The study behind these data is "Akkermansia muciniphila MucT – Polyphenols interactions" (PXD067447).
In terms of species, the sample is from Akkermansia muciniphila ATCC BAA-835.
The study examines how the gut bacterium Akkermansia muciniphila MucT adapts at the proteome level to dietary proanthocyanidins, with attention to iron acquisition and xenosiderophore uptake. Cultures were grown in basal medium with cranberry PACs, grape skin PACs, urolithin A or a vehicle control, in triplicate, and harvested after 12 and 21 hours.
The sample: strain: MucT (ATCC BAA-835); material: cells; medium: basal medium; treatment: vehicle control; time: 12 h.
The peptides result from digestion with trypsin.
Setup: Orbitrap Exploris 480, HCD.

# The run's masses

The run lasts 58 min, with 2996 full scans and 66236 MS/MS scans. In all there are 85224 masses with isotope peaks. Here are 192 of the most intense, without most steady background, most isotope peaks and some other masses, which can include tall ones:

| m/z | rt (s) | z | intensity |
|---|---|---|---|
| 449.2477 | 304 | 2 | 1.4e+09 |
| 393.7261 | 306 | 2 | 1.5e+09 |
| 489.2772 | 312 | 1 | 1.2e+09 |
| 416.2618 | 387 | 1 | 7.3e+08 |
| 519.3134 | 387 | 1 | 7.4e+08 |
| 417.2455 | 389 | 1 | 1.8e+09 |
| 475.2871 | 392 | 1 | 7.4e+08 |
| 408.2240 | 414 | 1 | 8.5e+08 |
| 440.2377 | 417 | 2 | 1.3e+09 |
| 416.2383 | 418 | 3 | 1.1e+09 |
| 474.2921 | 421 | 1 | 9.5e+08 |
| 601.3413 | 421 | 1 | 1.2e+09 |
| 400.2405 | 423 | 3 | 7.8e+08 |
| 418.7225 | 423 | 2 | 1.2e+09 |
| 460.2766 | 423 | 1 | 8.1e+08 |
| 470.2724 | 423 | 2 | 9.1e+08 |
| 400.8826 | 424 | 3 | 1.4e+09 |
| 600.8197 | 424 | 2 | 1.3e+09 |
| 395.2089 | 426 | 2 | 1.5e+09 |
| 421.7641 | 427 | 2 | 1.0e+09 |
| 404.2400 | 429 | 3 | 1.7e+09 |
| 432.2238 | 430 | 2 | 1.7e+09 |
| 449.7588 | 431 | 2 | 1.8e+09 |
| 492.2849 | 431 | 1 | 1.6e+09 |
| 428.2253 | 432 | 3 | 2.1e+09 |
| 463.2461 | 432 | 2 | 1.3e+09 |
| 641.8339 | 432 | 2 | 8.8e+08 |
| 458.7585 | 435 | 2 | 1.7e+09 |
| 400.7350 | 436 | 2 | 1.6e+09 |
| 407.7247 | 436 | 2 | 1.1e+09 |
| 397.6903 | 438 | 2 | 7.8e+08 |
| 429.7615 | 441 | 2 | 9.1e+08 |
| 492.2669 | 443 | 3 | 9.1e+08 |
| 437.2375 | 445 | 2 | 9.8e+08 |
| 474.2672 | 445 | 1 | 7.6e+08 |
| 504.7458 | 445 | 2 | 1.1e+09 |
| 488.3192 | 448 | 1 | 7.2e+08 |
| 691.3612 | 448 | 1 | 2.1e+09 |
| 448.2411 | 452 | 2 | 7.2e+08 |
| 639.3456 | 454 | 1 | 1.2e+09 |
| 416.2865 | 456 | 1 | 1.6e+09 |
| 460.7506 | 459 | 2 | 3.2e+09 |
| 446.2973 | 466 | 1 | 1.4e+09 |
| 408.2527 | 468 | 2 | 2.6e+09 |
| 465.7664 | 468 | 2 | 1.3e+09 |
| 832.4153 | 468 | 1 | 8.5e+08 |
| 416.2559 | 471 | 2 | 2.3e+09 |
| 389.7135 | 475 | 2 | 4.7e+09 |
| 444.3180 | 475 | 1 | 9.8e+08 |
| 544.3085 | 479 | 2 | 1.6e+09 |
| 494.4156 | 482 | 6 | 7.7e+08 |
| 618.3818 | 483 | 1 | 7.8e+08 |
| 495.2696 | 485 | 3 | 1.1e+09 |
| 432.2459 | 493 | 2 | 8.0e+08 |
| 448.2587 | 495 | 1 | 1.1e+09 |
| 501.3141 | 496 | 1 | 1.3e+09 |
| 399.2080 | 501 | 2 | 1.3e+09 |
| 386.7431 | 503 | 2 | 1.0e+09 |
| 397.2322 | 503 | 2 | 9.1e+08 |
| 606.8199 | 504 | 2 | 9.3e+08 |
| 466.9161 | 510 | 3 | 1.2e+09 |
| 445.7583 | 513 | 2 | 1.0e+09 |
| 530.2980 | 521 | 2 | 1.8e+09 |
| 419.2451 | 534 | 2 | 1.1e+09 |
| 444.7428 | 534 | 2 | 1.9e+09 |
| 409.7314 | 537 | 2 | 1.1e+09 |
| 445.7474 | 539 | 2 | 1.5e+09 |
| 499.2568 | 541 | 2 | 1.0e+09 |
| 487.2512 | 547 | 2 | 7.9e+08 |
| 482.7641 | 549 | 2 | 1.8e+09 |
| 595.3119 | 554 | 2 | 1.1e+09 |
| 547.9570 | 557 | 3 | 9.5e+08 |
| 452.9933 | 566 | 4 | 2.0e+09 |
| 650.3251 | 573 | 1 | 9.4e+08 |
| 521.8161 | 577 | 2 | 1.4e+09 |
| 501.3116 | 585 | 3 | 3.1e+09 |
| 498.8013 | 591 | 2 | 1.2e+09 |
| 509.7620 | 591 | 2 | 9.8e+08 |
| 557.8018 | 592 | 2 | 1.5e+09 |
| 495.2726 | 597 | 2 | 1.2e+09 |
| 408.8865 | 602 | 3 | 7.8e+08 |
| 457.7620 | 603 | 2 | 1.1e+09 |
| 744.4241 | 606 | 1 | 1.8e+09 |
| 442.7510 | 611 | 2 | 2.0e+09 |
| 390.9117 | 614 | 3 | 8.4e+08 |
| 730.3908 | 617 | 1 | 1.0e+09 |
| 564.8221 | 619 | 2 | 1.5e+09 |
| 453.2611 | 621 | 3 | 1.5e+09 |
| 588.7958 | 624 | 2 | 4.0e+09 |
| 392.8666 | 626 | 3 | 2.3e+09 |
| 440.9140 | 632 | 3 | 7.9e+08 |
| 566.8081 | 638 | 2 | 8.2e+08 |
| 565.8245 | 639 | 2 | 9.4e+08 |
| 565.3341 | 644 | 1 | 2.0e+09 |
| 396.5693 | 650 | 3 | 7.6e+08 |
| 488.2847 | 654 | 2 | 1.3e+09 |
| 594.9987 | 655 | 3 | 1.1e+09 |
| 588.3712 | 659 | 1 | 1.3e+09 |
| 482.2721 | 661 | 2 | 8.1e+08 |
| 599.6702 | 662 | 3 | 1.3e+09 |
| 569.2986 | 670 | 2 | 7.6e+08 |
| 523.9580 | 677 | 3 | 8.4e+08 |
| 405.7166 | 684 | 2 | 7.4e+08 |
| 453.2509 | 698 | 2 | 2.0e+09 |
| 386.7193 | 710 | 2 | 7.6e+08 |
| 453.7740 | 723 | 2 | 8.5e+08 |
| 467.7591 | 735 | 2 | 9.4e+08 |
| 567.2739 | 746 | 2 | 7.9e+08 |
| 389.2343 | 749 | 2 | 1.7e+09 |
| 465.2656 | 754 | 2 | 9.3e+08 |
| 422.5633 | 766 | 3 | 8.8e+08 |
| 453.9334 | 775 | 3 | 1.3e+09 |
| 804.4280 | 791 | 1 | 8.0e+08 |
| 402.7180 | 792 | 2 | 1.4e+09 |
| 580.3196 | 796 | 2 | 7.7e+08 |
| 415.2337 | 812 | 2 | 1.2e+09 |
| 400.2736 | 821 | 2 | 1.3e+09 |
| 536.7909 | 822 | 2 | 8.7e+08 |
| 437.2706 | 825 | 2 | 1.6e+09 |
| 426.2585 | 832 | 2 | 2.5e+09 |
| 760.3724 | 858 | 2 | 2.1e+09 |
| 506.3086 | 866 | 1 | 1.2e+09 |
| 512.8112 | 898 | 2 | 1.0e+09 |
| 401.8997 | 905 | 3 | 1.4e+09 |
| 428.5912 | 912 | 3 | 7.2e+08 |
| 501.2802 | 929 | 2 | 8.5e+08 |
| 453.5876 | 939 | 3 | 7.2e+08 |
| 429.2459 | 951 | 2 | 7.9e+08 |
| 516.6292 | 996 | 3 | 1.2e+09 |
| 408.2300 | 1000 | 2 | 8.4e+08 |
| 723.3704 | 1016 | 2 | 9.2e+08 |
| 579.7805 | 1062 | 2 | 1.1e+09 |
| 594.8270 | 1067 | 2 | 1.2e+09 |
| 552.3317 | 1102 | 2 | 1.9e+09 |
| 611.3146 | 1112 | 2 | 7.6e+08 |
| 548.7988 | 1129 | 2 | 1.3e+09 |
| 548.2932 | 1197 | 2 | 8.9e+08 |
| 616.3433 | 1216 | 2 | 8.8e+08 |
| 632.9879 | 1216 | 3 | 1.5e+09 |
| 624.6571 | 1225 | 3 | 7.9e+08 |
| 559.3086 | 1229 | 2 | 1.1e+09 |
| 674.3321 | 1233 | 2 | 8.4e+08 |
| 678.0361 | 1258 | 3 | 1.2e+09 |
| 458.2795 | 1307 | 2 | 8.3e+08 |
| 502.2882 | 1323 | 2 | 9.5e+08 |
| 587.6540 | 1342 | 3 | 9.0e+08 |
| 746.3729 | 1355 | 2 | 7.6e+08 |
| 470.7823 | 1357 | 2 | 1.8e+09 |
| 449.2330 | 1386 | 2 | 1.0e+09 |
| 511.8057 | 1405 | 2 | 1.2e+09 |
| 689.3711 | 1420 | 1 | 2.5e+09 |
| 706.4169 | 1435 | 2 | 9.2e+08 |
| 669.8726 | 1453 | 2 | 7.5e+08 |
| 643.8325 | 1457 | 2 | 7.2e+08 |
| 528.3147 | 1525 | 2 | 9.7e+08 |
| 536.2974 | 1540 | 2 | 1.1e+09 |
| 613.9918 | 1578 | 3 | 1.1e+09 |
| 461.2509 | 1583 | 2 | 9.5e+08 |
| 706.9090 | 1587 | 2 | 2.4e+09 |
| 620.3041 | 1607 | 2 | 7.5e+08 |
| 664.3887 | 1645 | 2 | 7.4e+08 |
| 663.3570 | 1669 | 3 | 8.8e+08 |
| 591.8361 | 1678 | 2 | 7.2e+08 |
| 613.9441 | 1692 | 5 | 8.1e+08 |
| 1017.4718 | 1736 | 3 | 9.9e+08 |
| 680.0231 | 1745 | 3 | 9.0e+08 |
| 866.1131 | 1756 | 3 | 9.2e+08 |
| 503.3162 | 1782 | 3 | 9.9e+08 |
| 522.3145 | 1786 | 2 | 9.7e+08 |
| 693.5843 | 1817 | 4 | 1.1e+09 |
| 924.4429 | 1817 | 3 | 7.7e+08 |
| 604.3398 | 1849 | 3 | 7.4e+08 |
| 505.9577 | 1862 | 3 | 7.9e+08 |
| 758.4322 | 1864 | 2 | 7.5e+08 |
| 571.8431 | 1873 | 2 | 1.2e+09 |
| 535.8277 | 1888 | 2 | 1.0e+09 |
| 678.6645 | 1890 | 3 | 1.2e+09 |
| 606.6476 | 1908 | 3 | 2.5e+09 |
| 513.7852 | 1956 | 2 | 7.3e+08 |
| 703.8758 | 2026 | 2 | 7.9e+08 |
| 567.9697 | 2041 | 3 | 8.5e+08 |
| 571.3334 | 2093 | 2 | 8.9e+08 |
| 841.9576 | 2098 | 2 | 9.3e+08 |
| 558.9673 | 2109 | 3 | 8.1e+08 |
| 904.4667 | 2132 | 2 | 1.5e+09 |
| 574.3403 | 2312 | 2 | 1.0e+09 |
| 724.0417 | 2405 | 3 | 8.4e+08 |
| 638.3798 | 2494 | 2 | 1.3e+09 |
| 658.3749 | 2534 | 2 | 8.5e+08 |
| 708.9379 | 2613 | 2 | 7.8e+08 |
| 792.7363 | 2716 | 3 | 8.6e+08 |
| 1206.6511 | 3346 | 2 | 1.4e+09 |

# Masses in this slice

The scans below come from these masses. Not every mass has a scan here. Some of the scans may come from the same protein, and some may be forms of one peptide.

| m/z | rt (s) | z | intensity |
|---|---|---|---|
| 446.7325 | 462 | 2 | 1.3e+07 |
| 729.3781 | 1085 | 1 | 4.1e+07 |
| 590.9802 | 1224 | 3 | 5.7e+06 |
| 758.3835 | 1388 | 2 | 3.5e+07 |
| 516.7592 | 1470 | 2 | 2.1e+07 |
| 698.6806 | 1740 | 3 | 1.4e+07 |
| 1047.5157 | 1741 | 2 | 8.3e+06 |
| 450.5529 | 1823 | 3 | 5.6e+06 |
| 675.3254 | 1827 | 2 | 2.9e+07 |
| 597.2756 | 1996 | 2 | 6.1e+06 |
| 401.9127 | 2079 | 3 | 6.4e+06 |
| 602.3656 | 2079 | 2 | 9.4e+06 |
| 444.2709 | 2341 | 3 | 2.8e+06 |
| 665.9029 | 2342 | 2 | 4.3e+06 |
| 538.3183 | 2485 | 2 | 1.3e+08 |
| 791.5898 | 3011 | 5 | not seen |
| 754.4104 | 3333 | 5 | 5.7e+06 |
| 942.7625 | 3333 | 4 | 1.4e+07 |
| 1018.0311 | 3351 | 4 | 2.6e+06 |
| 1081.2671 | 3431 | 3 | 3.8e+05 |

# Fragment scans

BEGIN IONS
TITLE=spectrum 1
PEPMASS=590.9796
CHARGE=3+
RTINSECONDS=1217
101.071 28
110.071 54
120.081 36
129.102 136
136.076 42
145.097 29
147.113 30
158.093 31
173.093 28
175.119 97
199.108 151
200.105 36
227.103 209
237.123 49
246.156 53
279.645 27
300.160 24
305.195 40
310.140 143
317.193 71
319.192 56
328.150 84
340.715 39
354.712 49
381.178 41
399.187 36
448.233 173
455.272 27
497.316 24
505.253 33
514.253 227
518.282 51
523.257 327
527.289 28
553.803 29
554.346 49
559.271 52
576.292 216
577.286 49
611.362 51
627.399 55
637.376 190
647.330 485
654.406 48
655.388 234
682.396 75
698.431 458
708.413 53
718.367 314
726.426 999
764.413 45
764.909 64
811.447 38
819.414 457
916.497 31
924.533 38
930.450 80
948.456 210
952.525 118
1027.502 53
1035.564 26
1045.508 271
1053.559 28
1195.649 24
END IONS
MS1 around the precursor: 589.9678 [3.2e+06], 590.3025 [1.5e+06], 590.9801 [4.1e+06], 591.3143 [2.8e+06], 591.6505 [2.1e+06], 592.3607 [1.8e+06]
Fragment assignments: Imm-Q (101.071); b2-NH3²⁺ (120.081); int TA-CO (145.097); y1-NH3 (158.093); int TA (173.093); y1 (175.119); int PE-CO (199.108); int AQ (200.105); int PE (227.103); y2 (246.156); int PET-H2O (310.140); y3 (317.193); b7-H2O²⁺ (319.192); int PET (328.150); b8-H2O²⁺ (354.712); int TAPE (399.187); y4 (448.233); b5 (497.316); y10-H2O²⁺ (514.253); b11-H2O²⁺ (518.282); y10²⁺ (523.257); b11²⁺ (527.289); b12-H2O²⁺ (553.803); b6 (554.346); y5-NH3 (559.271); y5 (576.292); b7-H2O (637.376); y6 (647.330); b7 (655.388); a8 (698.431); b8-H2O (708.413); y7 (718.367); b8 (726.426); y8 (819.414); y9-H2O (930.450); y9 (948.456); b10 (952.525); y10-H2O (1027.502); b11-H2O (1035.564); y10 (1045.508); b11 (1053.559); b13 (1195.649)
Top hit: VRGALGTAPETAAQMAAR
Match confidence: 99%
From: Glucose-6-phosphate isomerase (pgi, B2UNS2)

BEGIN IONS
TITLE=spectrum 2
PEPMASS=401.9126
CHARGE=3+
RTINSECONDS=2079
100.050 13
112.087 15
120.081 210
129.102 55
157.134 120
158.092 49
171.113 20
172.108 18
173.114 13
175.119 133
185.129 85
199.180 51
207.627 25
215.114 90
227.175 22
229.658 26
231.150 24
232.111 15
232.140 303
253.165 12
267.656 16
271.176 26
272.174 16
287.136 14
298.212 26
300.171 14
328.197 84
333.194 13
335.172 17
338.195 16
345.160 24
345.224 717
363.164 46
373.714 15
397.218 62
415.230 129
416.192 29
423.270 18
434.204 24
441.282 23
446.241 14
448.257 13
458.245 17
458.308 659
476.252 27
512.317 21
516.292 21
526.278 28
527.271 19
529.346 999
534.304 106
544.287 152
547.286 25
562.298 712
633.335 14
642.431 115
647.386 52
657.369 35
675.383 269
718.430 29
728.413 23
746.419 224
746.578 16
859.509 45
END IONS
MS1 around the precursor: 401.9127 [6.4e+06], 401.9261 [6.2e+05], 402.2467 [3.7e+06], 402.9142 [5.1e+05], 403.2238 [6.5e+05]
Fragment assignments: Imm-R-NH3 (112.087); Imm-F (120.081); int LA-CO (157.134); y1-NH3 (158.092); int LG (171.113); y3²⁺ (173.114); y1 (175.119); int LA (185.129); int LL-CO (199.180); y2-NH3 (215.114); int LL (227.175); y4²⁺ (229.658); y2 (232.140); b3-H2O (253.165); b3 (271.176); int AAGS (287.136); int LAL (298.212); b4 (328.197); b7²⁺ (338.195); y3 (345.224); int AGSF (363.164); b8²⁺ (373.714); b5-H2O (397.218); b5 (415.230); y4-NH3 (441.282); y4 (458.308); y5-NH3 (512.317); y5 (529.346); a6 (534.304); b6-H2O (544.287); b6 (562.298); y6 (642.431); a7 (647.386); b7-H2O (657.369); b7 (675.383); b8-H2O (728.413); b8 (746.419); b9 (859.509)
Top hit: KAAGSFLALLGR
Match confidence: 99%
From: Glucose-6-phosphate isomerase (pgi, B2UNS2)

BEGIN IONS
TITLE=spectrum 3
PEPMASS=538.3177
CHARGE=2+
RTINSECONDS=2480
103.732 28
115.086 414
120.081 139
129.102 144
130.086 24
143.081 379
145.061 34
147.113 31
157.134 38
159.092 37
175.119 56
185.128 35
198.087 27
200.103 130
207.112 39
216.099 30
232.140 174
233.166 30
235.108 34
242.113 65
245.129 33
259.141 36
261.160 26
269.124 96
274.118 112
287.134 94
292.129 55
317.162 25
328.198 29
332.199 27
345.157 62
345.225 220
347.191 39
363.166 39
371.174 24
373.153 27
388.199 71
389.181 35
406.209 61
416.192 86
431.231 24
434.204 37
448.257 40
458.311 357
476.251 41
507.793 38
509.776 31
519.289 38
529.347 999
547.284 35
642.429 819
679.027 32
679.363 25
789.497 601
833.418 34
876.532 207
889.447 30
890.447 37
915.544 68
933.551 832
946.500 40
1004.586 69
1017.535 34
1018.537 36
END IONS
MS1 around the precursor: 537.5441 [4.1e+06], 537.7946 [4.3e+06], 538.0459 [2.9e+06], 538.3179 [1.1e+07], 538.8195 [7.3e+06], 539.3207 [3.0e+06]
Against scan 2, this peptide measures about 128.10 Da lighter. Shared peaks include that scan's y1, y2, y3, y4, y5 and y6. Shifted by that mass: scan 2's b3 to 143.081 (b2 here), b4 to 200.103 (b3 here), b5 to 287.134 (b4 here), b6 to 434.204 (b5 here), b7 to 547.284 (b6 here).
Fragment assignments: a2 (115.086); Imm-F (120.081); b2 (143.081); int GS (145.061); y1 (175.119); int AGS-H2O (198.087); b3 (200.103); int SF-CO (207.112); int AGS (216.099); y2 (232.140); int FL-CO (233.166); int SF (235.108); a4 (259.141); int FL (261.160); b4-H2O (269.124); int GSF-H2O (274.118); b4 (287.134); int GSF (292.129); y3-NH3 (328.198); int FLA (332.199); y3 (345.225); int AGSF (363.166); a5 (406.209); b5-H2O (416.192); b5 (434.204); y4 (458.311); a6 (519.289); y5 (529.347); b6 (547.284); y6 (642.429); y7 (789.497); y8 (876.532); y9-H2O (915.544); y9 (933.551); y10 (1004.586)
Top hit: AAGSFLALLGR
Match confidence: 99%
From: Glucose-6-phosphate isomerase (pgi, B2UNS2)
Probably mixed in: LAERFESLLAKADAWVAEK (4+), giving y1 (147.113); b2 (185.128); y3 (347.191); b7 (833.418); b8 (946.500); y9 (1017.535)

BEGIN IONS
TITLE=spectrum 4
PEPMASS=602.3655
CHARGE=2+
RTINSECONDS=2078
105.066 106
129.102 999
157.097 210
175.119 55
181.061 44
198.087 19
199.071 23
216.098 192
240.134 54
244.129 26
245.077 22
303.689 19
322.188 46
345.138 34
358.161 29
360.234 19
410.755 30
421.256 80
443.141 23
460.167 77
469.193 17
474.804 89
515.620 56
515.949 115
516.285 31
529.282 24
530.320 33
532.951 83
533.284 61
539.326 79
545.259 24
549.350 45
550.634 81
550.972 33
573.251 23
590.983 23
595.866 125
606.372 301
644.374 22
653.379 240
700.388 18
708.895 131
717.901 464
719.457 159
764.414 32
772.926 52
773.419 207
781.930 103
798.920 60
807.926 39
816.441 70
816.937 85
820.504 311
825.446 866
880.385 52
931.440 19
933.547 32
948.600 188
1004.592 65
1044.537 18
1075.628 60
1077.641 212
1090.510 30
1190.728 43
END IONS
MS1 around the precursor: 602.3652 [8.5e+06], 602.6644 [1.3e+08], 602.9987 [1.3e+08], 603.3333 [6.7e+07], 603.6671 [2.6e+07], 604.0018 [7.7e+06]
Compared with scan 3, the neutral mass is about 128.10 Da heavier. The peaks in common include scan 3's y1, y9 and y10.
Fragment assignments: y1 (175.119); b9-H2O²⁺ (421.256); y9 (933.547); y10 (1004.592); y11 (1075.628)
Top hit: KAAGSFLALLGR
Match confidence: 90%
From: Glucose-6-phosphate isomerase (pgi, B2UNS2)
Probably mixed in: GVSQEDIEKTLGKVFR (3+), giving b2 (157.097); b3 (244.129); y2 (322.188); y4 (549.350); y5 (606.372); y6 (719.457); y7 (820.504); y8 (948.600); y9 (1077.641); y10 (1190.728)

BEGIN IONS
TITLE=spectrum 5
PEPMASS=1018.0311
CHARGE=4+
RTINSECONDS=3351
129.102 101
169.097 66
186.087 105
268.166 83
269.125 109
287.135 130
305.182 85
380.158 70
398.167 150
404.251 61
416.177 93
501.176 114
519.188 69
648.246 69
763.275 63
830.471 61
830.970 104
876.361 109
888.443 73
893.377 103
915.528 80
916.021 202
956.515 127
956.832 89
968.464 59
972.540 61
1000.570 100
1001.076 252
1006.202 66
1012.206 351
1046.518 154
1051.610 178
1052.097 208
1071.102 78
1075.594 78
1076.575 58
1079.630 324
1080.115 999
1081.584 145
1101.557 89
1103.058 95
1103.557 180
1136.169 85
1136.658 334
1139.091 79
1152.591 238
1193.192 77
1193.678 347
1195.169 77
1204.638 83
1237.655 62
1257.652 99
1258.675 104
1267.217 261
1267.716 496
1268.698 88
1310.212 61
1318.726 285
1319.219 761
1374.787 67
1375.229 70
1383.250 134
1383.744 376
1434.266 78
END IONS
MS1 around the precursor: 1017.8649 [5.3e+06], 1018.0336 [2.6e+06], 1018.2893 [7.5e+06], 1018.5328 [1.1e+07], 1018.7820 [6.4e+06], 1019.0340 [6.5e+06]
Fragment assignments: b6-NH3²⁺ (380.158); y8 (888.443); b17²⁺ (968.464); b19²⁺ (1046.518); y10 (1101.557); b20²⁺ (1103.058); b20²⁺ M+1 (1103.557); b21²⁺ (1152.591); y12 (1257.652); y26-H2O²⁺ (1310.212); y26²⁺ (1319.219)
Top hit: RFPMEDWVGGRTSVMSVVGLVPAVLQGVNVDDLLEGAR
Match confidence: 60%
Alternatives: other (confidence 40%)
From: Glucose-6-phosphate isomerase (pgi, B2UNS2), if the peptide is right
Probably mixed in: GGATECFNLGTGLGLSVREILETAEKVTGK (3+), giving b3 (186.087); b4 (287.135); y3 (305.182); y4 (404.251); b5 (416.177); b6 (519.188)

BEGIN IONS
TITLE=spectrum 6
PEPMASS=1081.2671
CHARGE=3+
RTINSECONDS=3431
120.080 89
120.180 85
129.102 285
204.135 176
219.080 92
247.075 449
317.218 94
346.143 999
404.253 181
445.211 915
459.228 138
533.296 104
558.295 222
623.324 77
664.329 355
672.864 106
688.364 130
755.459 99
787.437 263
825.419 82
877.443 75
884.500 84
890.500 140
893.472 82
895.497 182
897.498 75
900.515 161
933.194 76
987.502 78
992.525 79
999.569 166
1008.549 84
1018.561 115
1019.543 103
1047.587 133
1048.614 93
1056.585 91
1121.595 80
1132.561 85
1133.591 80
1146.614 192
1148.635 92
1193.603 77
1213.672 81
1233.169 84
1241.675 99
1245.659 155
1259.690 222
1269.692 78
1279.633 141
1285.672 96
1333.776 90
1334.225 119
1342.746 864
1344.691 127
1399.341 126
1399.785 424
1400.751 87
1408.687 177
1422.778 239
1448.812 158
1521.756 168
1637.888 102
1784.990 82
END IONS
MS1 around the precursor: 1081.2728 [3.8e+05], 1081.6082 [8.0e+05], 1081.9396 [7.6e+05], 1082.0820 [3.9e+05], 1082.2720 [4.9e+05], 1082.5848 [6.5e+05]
Fragment assignments: Imm-F (120.080); y1-H2O (129.102); y2 (204.135); a2 (219.080); b2 (247.075); y3 (317.218); b3 (346.143); y4 (404.253); b4 (445.211); y5 (533.296); b5 (558.295); b11²⁺ (623.324); y6 (664.329); b12²⁺ (672.864); int PYKDAL (688.364); y8 (890.500); y9 (1018.561); b10 (1132.561); y10 (1146.614); y20²⁺ (1148.635); b21²⁺ (1233.169); y11-H2O (1241.675); b11 (1245.659); y11 (1259.690); y23-NH3²⁺ (1334.225); y23²⁺ (1342.746); y12 (1422.778); y25²⁺ (1448.812); y14 (1637.888); y15 (1784.990)
Top hit: DMVVLPYKDALVLFSKYLQQLIMESLGK
Match confidence: 90%
From: Glucose-6-phosphate isomerase (pgi, B2UNS2)

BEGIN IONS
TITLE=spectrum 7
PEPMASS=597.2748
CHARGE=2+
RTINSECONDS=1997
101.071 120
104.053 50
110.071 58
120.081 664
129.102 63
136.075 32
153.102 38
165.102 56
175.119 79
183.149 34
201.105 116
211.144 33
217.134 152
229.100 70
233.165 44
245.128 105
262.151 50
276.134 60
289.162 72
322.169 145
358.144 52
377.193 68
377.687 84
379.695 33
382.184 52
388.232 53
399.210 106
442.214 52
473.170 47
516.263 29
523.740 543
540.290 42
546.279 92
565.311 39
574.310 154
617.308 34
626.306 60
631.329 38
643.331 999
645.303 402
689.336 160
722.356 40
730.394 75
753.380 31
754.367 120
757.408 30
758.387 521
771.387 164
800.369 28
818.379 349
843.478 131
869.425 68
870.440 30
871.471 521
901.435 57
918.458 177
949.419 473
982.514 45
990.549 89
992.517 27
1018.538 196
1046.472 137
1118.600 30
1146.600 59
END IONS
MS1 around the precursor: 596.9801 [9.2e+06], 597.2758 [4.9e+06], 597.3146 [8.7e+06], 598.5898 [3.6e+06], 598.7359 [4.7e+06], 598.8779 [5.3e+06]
Fragment assignments: Imm-M (104.053); Imm-F (120.081); y1 (175.119); a2 (217.134); b2 (245.128); y3 (289.162); int PME (358.144); y4 (388.232); int PMED (473.170); y9²⁺ (523.740); y5 (574.310); y6 (689.336); y7-H2O (800.369); y7 (818.379); y8 (949.419); y9 (1046.472)
Top hit: FPMEDWVGGR
Match confidence: 99%
From: Glucose-6-phosphate isomerase (pgi, B2UNS2)
Probably mixed in: IRDMEILFQPFHSR (3+), giving y2 (262.151); y3 (399.210); b4 (516.263); y4 (546.279); y5 (643.331); b5 (645.303); b6 (758.387); y6 (771.387); b7 (871.471); y7 (918.458); b8 (1018.538); b9 (1146.600)

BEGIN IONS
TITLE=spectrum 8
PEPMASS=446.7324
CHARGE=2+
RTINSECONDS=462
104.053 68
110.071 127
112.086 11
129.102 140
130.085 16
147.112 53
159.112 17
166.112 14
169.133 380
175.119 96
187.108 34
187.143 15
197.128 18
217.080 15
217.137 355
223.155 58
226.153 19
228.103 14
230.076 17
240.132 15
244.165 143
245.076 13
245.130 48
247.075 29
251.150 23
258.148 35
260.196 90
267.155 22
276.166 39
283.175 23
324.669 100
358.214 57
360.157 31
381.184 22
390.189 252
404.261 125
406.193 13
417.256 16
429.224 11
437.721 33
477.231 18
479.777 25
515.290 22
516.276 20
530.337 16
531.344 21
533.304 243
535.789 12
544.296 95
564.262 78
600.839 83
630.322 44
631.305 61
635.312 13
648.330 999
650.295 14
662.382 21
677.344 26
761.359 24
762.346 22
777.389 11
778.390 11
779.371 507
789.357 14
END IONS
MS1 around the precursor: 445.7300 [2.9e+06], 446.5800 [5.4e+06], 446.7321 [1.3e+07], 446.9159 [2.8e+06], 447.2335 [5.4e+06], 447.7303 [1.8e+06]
Fragment assignments: Imm-M (104.053); Imm-R-NH3 (112.086); y1 (175.119); int DE-CO (217.080); a2 (217.137); int DE (245.076); b2 (245.130); int MD (247.075); y4-H2O²⁺ (258.148); y4²⁺ (267.155); y2 (276.166); y5²⁺ (324.669); b3 (360.157); y6-H2O²⁺ (381.184); y6²⁺ (390.189); y3 (404.261); y4-H2O (515.290); y4-NH3 (516.276); y4 (533.304); y5-H2O (630.322); y5-NH3 (631.305); y5 (648.330); y6-H2O (761.359); y6-NH3 (762.346); y6 (779.371)
Top hit: LMDEKTR
Match confidence: 99%
From: Glucose-6-phosphate isomerase (pgi, B2UNS2)

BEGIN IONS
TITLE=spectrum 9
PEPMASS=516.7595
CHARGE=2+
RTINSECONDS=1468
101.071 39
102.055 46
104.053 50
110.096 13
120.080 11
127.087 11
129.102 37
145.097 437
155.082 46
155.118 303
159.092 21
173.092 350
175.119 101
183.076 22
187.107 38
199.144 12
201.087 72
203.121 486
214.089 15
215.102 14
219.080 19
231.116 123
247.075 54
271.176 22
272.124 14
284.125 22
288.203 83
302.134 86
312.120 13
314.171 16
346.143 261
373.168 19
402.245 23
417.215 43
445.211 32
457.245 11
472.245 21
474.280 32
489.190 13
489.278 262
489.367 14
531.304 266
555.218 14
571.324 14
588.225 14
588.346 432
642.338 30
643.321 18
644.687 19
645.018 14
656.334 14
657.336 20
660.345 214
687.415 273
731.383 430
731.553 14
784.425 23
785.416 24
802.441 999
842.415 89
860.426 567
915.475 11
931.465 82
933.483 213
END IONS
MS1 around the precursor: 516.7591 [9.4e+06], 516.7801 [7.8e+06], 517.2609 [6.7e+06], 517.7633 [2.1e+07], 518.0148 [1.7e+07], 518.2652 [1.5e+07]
Fragment assignments: Imm-E (102.055); a2 (145.097); b2-H2O (155.082); Imm-W (159.092); b2 (173.092); y1 (175.119); int AE-H2O (183.076); int AE (201.087); y2-NH3 (271.176); int AEA (272.124); b3-H2O (284.125); y2 (288.203); b3 (302.134); b4 (373.168); y3 (474.280); y4 (531.304); y5-H2O (642.338); y5-NH3 (643.321); y5 (660.345); y6 (731.383); y7-H2O (842.415); y7 (860.426); y8 (931.465)
Top hit: TAEAEGWLR
Match confidence: 99%
From: Glucose-6-phosphate isomerase (pgi, B2UNS2)
Probably mixed in: VMDVVSNLR (2+), giving b2 (231.116); b3 (346.143); y3 (402.245); b4 (445.211); y4 (489.278); y5 (588.346); y6 (687.415); y7 (802.441); y8 (933.483)

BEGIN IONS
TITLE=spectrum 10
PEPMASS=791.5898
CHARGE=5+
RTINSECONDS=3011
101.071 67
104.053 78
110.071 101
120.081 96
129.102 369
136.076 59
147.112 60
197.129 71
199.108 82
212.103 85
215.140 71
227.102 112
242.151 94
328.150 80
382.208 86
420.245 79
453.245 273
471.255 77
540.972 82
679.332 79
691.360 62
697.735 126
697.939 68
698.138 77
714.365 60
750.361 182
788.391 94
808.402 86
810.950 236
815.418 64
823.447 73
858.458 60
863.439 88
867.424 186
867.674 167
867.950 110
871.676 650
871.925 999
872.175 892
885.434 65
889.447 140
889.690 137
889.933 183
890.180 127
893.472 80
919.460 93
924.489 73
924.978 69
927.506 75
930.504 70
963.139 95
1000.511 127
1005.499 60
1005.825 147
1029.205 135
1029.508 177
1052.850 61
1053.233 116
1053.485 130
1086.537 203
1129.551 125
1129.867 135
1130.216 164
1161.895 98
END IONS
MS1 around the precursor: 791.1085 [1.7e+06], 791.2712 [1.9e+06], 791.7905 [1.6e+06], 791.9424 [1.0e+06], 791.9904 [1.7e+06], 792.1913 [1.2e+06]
Fragment assignments: a2 (101.071); Imm-M (104.053); Imm-H (110.071); y1-H2O (129.102); Imm-Y (136.076); y1 (147.112); b3 (242.151); int PET (328.150); b5-H2O (382.208); y4 (420.245); b6-H2O (453.245); b6 (471.255); y7 (679.332); y8 (750.361); y15²⁺ (808.402); y9 (863.439); b19-H2O²⁺ (889.933); y10 (1000.511); y28³⁺ (1005.499); y28³⁺ M+1 (1005.825); y30³⁺ (1052.850); y31³⁺ (1086.537); y32³⁺ (1129.551); y33³⁺ (1161.895)
Top hit: GALGTAPETAAQMAARLDADQEAVYHCLVHIASGDSSVK
Match confidence: 90%
From: Glucose-6-phosphate isomerase (pgi, B2UNS2)

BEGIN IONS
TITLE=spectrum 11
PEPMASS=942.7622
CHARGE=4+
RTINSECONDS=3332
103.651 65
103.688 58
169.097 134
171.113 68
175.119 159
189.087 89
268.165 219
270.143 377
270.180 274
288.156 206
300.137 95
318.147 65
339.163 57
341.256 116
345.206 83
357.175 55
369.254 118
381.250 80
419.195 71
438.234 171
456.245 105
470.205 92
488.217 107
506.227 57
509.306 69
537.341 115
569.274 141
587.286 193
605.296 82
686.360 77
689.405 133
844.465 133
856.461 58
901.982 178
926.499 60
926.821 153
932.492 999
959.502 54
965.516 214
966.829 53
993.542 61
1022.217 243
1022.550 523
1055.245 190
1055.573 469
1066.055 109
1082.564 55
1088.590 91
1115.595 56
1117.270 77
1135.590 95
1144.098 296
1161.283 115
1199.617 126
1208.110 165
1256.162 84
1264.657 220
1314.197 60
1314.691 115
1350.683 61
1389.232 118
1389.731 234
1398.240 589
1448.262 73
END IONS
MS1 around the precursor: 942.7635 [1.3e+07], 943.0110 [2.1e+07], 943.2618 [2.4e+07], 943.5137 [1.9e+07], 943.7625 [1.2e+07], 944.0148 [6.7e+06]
Fragment assignments: int PA (169.097); int GL (171.113); y1 (175.119); b2 (189.087); int VPA (268.165); b3-H2O (270.143); int VGL (270.180); b3 (288.156); int SVM-H2O (300.137); int SVM (318.147); y5²⁺ (345.206); int LVPA (381.250); b4 (419.195); b5-H2O (488.217); b5 (506.227); int PAVLQ (509.306); b6-H2O (587.286); b6 (605.296); b7-H2O (686.360); y5 (689.405); y14²⁺ (844.465); b9-H2O (856.461); y15²⁺ (901.982); y25³⁺ (932.492); y16²⁺ (959.502); y26³⁺ (965.516); y28³⁺ (1022.217); y28³⁺ M+1 (1022.550); y29³⁺ (1055.245); y29³⁺ M+1 (1055.573); y18²⁺ (1066.055); y19²⁺ (1115.595); y31³⁺ (1117.270); y20-NH3²⁺ (1135.590); y20²⁺ (1144.098); y21-NH3²⁺ (1199.617); y21²⁺ (1208.110); y22-NH3²⁺ (1256.162); y22²⁺ (1264.657); y23²⁺ (1314.197); y11-H2O (1314.691); y25-H2O²⁺ (1389.232); y25-NH3²⁺ (1389.731); y25²⁺ (1398.240)
Top hit: TSVMSVVGLVPAVLQGVNVDDLLEGARLMDEKTRR
Match confidence: 99%
From: Glucose-6-phosphate isomerase (pgi, B2UNS2)

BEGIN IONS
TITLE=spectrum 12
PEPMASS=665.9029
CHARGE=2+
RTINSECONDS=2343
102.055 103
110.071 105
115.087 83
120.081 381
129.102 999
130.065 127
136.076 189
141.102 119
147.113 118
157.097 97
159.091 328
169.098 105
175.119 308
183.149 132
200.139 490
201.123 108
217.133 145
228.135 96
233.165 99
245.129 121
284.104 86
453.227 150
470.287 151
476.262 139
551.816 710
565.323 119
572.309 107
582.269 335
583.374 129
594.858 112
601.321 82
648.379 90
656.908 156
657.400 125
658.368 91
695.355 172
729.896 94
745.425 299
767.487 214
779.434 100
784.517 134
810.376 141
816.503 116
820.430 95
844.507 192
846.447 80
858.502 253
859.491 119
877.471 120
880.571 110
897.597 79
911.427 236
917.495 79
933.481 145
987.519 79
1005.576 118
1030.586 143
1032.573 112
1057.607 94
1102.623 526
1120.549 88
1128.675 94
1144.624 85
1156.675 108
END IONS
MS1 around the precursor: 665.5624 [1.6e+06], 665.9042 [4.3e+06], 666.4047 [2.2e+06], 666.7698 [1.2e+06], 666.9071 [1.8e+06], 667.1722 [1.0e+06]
Compared with scan 3, this peptide measures about 255.17 Da heavier. Shared peaks include that scan's y1. Moved by the same mass: that scan's y5 to 784.517 (y7 here), y6 to 897.597 (y8 here).
Fragment assignments: a2 (115.087); Imm-F (120.081); y1 (175.119); y4-NH3 (470.287); y5-NH3 (583.374); y11²⁺ (594.858); precursor-H2O²⁺ (656.908); precursor-NH3²⁺ (657.400); y7-NH3 (767.487); y7 (784.517); b9 (844.507); y8-NH3 (880.571); y8 (897.597); b11 (1057.607); b12 (1156.675)
Top hit: AAGSFLALLGRVR
Match confidence: 99%
From: Glucose-6-phosphate isomerase (pgi, B2UNS2)

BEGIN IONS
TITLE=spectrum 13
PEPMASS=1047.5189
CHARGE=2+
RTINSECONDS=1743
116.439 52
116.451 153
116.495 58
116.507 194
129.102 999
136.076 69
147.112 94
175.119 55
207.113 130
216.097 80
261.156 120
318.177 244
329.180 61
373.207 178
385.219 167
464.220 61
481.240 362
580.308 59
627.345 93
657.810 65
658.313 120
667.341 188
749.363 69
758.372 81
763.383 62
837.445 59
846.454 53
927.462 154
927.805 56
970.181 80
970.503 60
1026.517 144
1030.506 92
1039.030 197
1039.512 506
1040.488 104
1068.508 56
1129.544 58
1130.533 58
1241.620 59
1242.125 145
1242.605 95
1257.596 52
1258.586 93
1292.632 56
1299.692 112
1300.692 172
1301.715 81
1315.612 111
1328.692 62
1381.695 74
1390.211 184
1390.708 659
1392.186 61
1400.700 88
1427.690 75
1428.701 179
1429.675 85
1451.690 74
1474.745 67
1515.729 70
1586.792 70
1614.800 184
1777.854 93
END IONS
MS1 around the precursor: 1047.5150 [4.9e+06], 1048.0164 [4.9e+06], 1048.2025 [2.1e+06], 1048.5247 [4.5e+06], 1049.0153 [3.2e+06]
Fragment assignments: y1-H2O (129.102); Imm-Y (136.076); y1 (147.112); y2 (261.156); y3 (318.177); b3 (385.219); y4-NH3 (464.220); y4 (481.240); y5 (580.308); b5 (627.345); b12²⁺ (657.810); y6 (667.341); y8 (837.445); b8 (927.462); b9 (1026.517); y10 (1068.508); b11 (1257.596); b13 (1427.690)
Top hit: RLDLEGNEVCQGISVYGNK
Match confidence: 99%
From: Glucose-6-phosphate isomerase (pgi, B2UNS2)

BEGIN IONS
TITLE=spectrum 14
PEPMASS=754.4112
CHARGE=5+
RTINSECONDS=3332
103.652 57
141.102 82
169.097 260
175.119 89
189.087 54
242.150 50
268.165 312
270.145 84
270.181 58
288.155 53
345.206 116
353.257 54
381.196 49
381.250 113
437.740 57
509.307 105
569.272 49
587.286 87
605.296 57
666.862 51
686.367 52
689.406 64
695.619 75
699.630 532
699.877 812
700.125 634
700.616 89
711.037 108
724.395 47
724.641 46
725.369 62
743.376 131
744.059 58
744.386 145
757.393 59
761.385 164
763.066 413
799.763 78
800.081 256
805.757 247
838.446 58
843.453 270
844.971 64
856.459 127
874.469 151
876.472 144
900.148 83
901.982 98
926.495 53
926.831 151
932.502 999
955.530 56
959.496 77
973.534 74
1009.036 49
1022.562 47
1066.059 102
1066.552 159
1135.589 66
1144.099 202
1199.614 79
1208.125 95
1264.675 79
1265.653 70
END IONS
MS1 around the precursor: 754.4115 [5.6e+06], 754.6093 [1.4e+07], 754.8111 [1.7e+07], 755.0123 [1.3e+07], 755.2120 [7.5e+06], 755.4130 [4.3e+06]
Same neutral mass as scan 11, at another charge and at about the same time. Shared peaks include that scan's y5²⁺, y15²⁺, y16²⁺, y18²⁺, y20²⁺, y21²⁺, y22²⁺ and y25³⁺.
Fragment assignments: int PA-CO (141.102); int PA (169.097); y1 (175.119); b2 (189.087); int LQ (242.150); int VPA (268.165); b3-H2O (270.145); int VGL (270.181); b3 (288.155); y5²⁺ (345.206); int LVPA (381.250); int PAVLQ (509.307); b6-H2O (587.286); b6 (605.296); y11²⁺ (666.862); y5 (689.406); y18³⁺ (711.037); b8-H2O (743.376); y19³⁺ (744.059); b8 (761.385); y20³⁺ (763.066); y21³⁺ (805.757); y22³⁺ (843.453); b9-H2O (856.459); b9 (874.469); y23³⁺ (876.472); y24³⁺ (900.148); y15²⁺ (901.982); y25³⁺ (932.502); b10-H2O (955.530); y16²⁺ (959.496); b10 (973.534); y17²⁺ (1009.036); y18²⁺ (1066.059); y18²⁺ M+1 (1066.552); y20-NH3²⁺ (1135.589); y20²⁺ (1144.099); y21-NH3²⁺ (1199.614); y21²⁺ (1208.125); y22²⁺ (1264.675)
Top hit: TSVMSVVGLVPAVLQGVNVDDLLEGARLMDEKTRR
Match confidence: 99%
From: Glucose-6-phosphate isomerase (pgi, B2UNS2)

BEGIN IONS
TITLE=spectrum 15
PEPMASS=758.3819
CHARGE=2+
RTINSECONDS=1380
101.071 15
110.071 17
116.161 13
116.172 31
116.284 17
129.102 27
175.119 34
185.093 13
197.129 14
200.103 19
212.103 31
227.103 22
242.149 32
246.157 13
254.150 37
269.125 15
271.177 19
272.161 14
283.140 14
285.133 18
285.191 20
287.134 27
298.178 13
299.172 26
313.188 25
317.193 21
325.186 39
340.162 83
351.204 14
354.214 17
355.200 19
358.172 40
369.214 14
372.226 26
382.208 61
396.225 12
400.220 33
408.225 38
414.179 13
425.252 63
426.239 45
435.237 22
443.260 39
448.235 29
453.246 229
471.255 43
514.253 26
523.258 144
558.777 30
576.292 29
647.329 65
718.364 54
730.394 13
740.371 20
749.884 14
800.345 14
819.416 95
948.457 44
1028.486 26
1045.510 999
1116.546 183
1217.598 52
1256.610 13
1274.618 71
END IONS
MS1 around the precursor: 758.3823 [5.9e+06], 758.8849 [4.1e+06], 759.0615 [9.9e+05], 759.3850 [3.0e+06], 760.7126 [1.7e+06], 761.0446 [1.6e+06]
Relative to scan 1, the neutral mass is about 255.17 Da lighter. Recurring here: that scan's y4, y5, y6, y7, y8, y9, y10 and y10²⁺. Shifted by that mass: that scan's b5 to 242.149 (b3 here), b6 to 299.172 (b4 here), b7 to 400.220 (b5 here), b8 to 471.255 (b6 here).
Fragment assignments: a2 (101.071); y1 (175.119); int AQ (200.103); int PE (227.103); b3 (242.149); y2 (246.157); int LGT-H2O (254.150); a4 (271.177); int LGT (272.161); b4 (299.172); y3 (317.193); a5 (372.226); b5-H2O (382.208); b5 (400.220); a6 (443.260); y4 (448.235); b6-H2O (453.246); b6 (471.255); y10-H2O²⁺ (514.253); y10²⁺ (523.258); y11²⁺ (558.777); y5 (576.292); y6 (647.329); y7 (718.364); y8 (819.416); y9 (948.457); y10-NH3 (1028.486); y10 (1045.510); y11 (1116.546); y12 (1217.598); y13-H2O (1256.610); y13 (1274.618)
Top hit: GALGTAPETAAQMAAR
Match confidence: 99%
From: Glucose-6-phosphate isomerase (pgi, B2UNS2)

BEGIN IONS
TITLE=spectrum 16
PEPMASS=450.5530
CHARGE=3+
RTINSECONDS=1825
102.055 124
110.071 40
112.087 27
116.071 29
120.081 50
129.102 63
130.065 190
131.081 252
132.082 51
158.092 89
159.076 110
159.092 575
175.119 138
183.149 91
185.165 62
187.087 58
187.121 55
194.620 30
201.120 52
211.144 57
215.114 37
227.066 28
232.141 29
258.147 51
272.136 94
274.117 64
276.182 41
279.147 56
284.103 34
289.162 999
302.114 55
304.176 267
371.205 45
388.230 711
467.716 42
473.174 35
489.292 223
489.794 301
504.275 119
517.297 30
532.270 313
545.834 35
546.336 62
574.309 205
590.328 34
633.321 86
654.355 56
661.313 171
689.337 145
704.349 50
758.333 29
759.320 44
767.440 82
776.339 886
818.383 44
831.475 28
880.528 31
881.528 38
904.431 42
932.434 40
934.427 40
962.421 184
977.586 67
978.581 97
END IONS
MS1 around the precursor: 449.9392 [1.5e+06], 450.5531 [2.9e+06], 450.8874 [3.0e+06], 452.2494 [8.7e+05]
Against scan 7, the neutral mass is about 156.10 Da heavier. Recurring here: that scan's y1, y3, y4, y5, y6 and y7.
Fragment assignments: Imm-E (102.055); Imm-R-NH3 (112.087); Imm-F (120.081); y1-NH3 (158.092); Imm-W (159.092); y1 (175.119); y4²⁺ (194.620); b3²⁺ (201.120); y2-NH3 (215.114); y2 (232.141); y3-NH3 (272.136); int DW-CO (274.117); a2 (276.182); y5-NH3²⁺ (279.147); y3 (289.162); int DW (302.114); b2 (304.176); y4-NH3 (371.205); y4 (388.230); a4 (504.275); b4 (532.270); y5 (574.309); a5 (633.321); b5 (661.313); y6 (689.337); b6-H2O (758.333); b6-NH3 (759.320); b6 (776.339); y7 (818.383); a7 (934.427); b7 (962.421)
Top hit: RFPMEDWVGGR
Match confidence: 99%
From: Glucose-6-phosphate isomerase (pgi, B2UNS2)

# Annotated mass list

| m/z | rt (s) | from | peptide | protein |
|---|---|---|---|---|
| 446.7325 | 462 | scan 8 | LMDEKTR | pgi |
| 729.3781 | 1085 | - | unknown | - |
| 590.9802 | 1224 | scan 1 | VRGALGTAPETAAQMAAR | pgi |
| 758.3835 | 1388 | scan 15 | GALGTAPETAAQMAAR | pgi |
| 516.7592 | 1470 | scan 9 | TAEAEGWLR | pgi |
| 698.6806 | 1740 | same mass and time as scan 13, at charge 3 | RLDLEGNEVCQGISVYGNK | pgi |
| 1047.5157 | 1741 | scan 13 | RLDLEGNEVCQGISVYGNK | pgi |
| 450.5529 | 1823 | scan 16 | RFPMEDWVGGR | pgi |
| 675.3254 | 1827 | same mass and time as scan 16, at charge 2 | RFPMEDWVGGR | pgi |
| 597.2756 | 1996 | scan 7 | FPMEDWVGGR | pgi |
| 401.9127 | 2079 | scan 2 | KAAGSFLALLGR | pgi |
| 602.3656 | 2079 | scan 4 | KAAGSFLALLGR | pgi |
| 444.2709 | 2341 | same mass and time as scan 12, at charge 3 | AAGSFLALLGRVR | pgi |
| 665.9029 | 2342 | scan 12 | AAGSFLALLGRVR | pgi |
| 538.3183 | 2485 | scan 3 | AAGSFLALLGR | pgi |
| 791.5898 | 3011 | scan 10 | GALGTAPETAAQMAARLDADQEAVYHCLVHIASGDSSVK | pgi |
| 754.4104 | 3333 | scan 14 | TSVMSVVGLVPAVLQGVNVDDLLEGARLMDEKTRR | pgi |
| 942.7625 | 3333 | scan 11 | TSVMSVVGLVPAVLQGVNVDDLLEGARLMDEKTRR | pgi |
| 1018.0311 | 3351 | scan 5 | RFPMEDWVGGRTSVMSVVGLVPAVLQGVNVDDLLEGAR (uncertain) | pgi, if the peptide is right |
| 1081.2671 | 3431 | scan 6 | DMVVLPYKDALVLFSKYLQQLIMESLGK | pgi |

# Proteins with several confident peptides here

- Scans 1, 2, 3, 4, 6, 7, 8, 9, 10, 11, 12, 13, 14, 15 and 16: 13 peptides of Glucose-6-phosphate isomerase (pgi, B2UNS2). These scans cover residues 212-266, 292-338 and 448-500 of its 515 residues. Scan 5 may belong here too.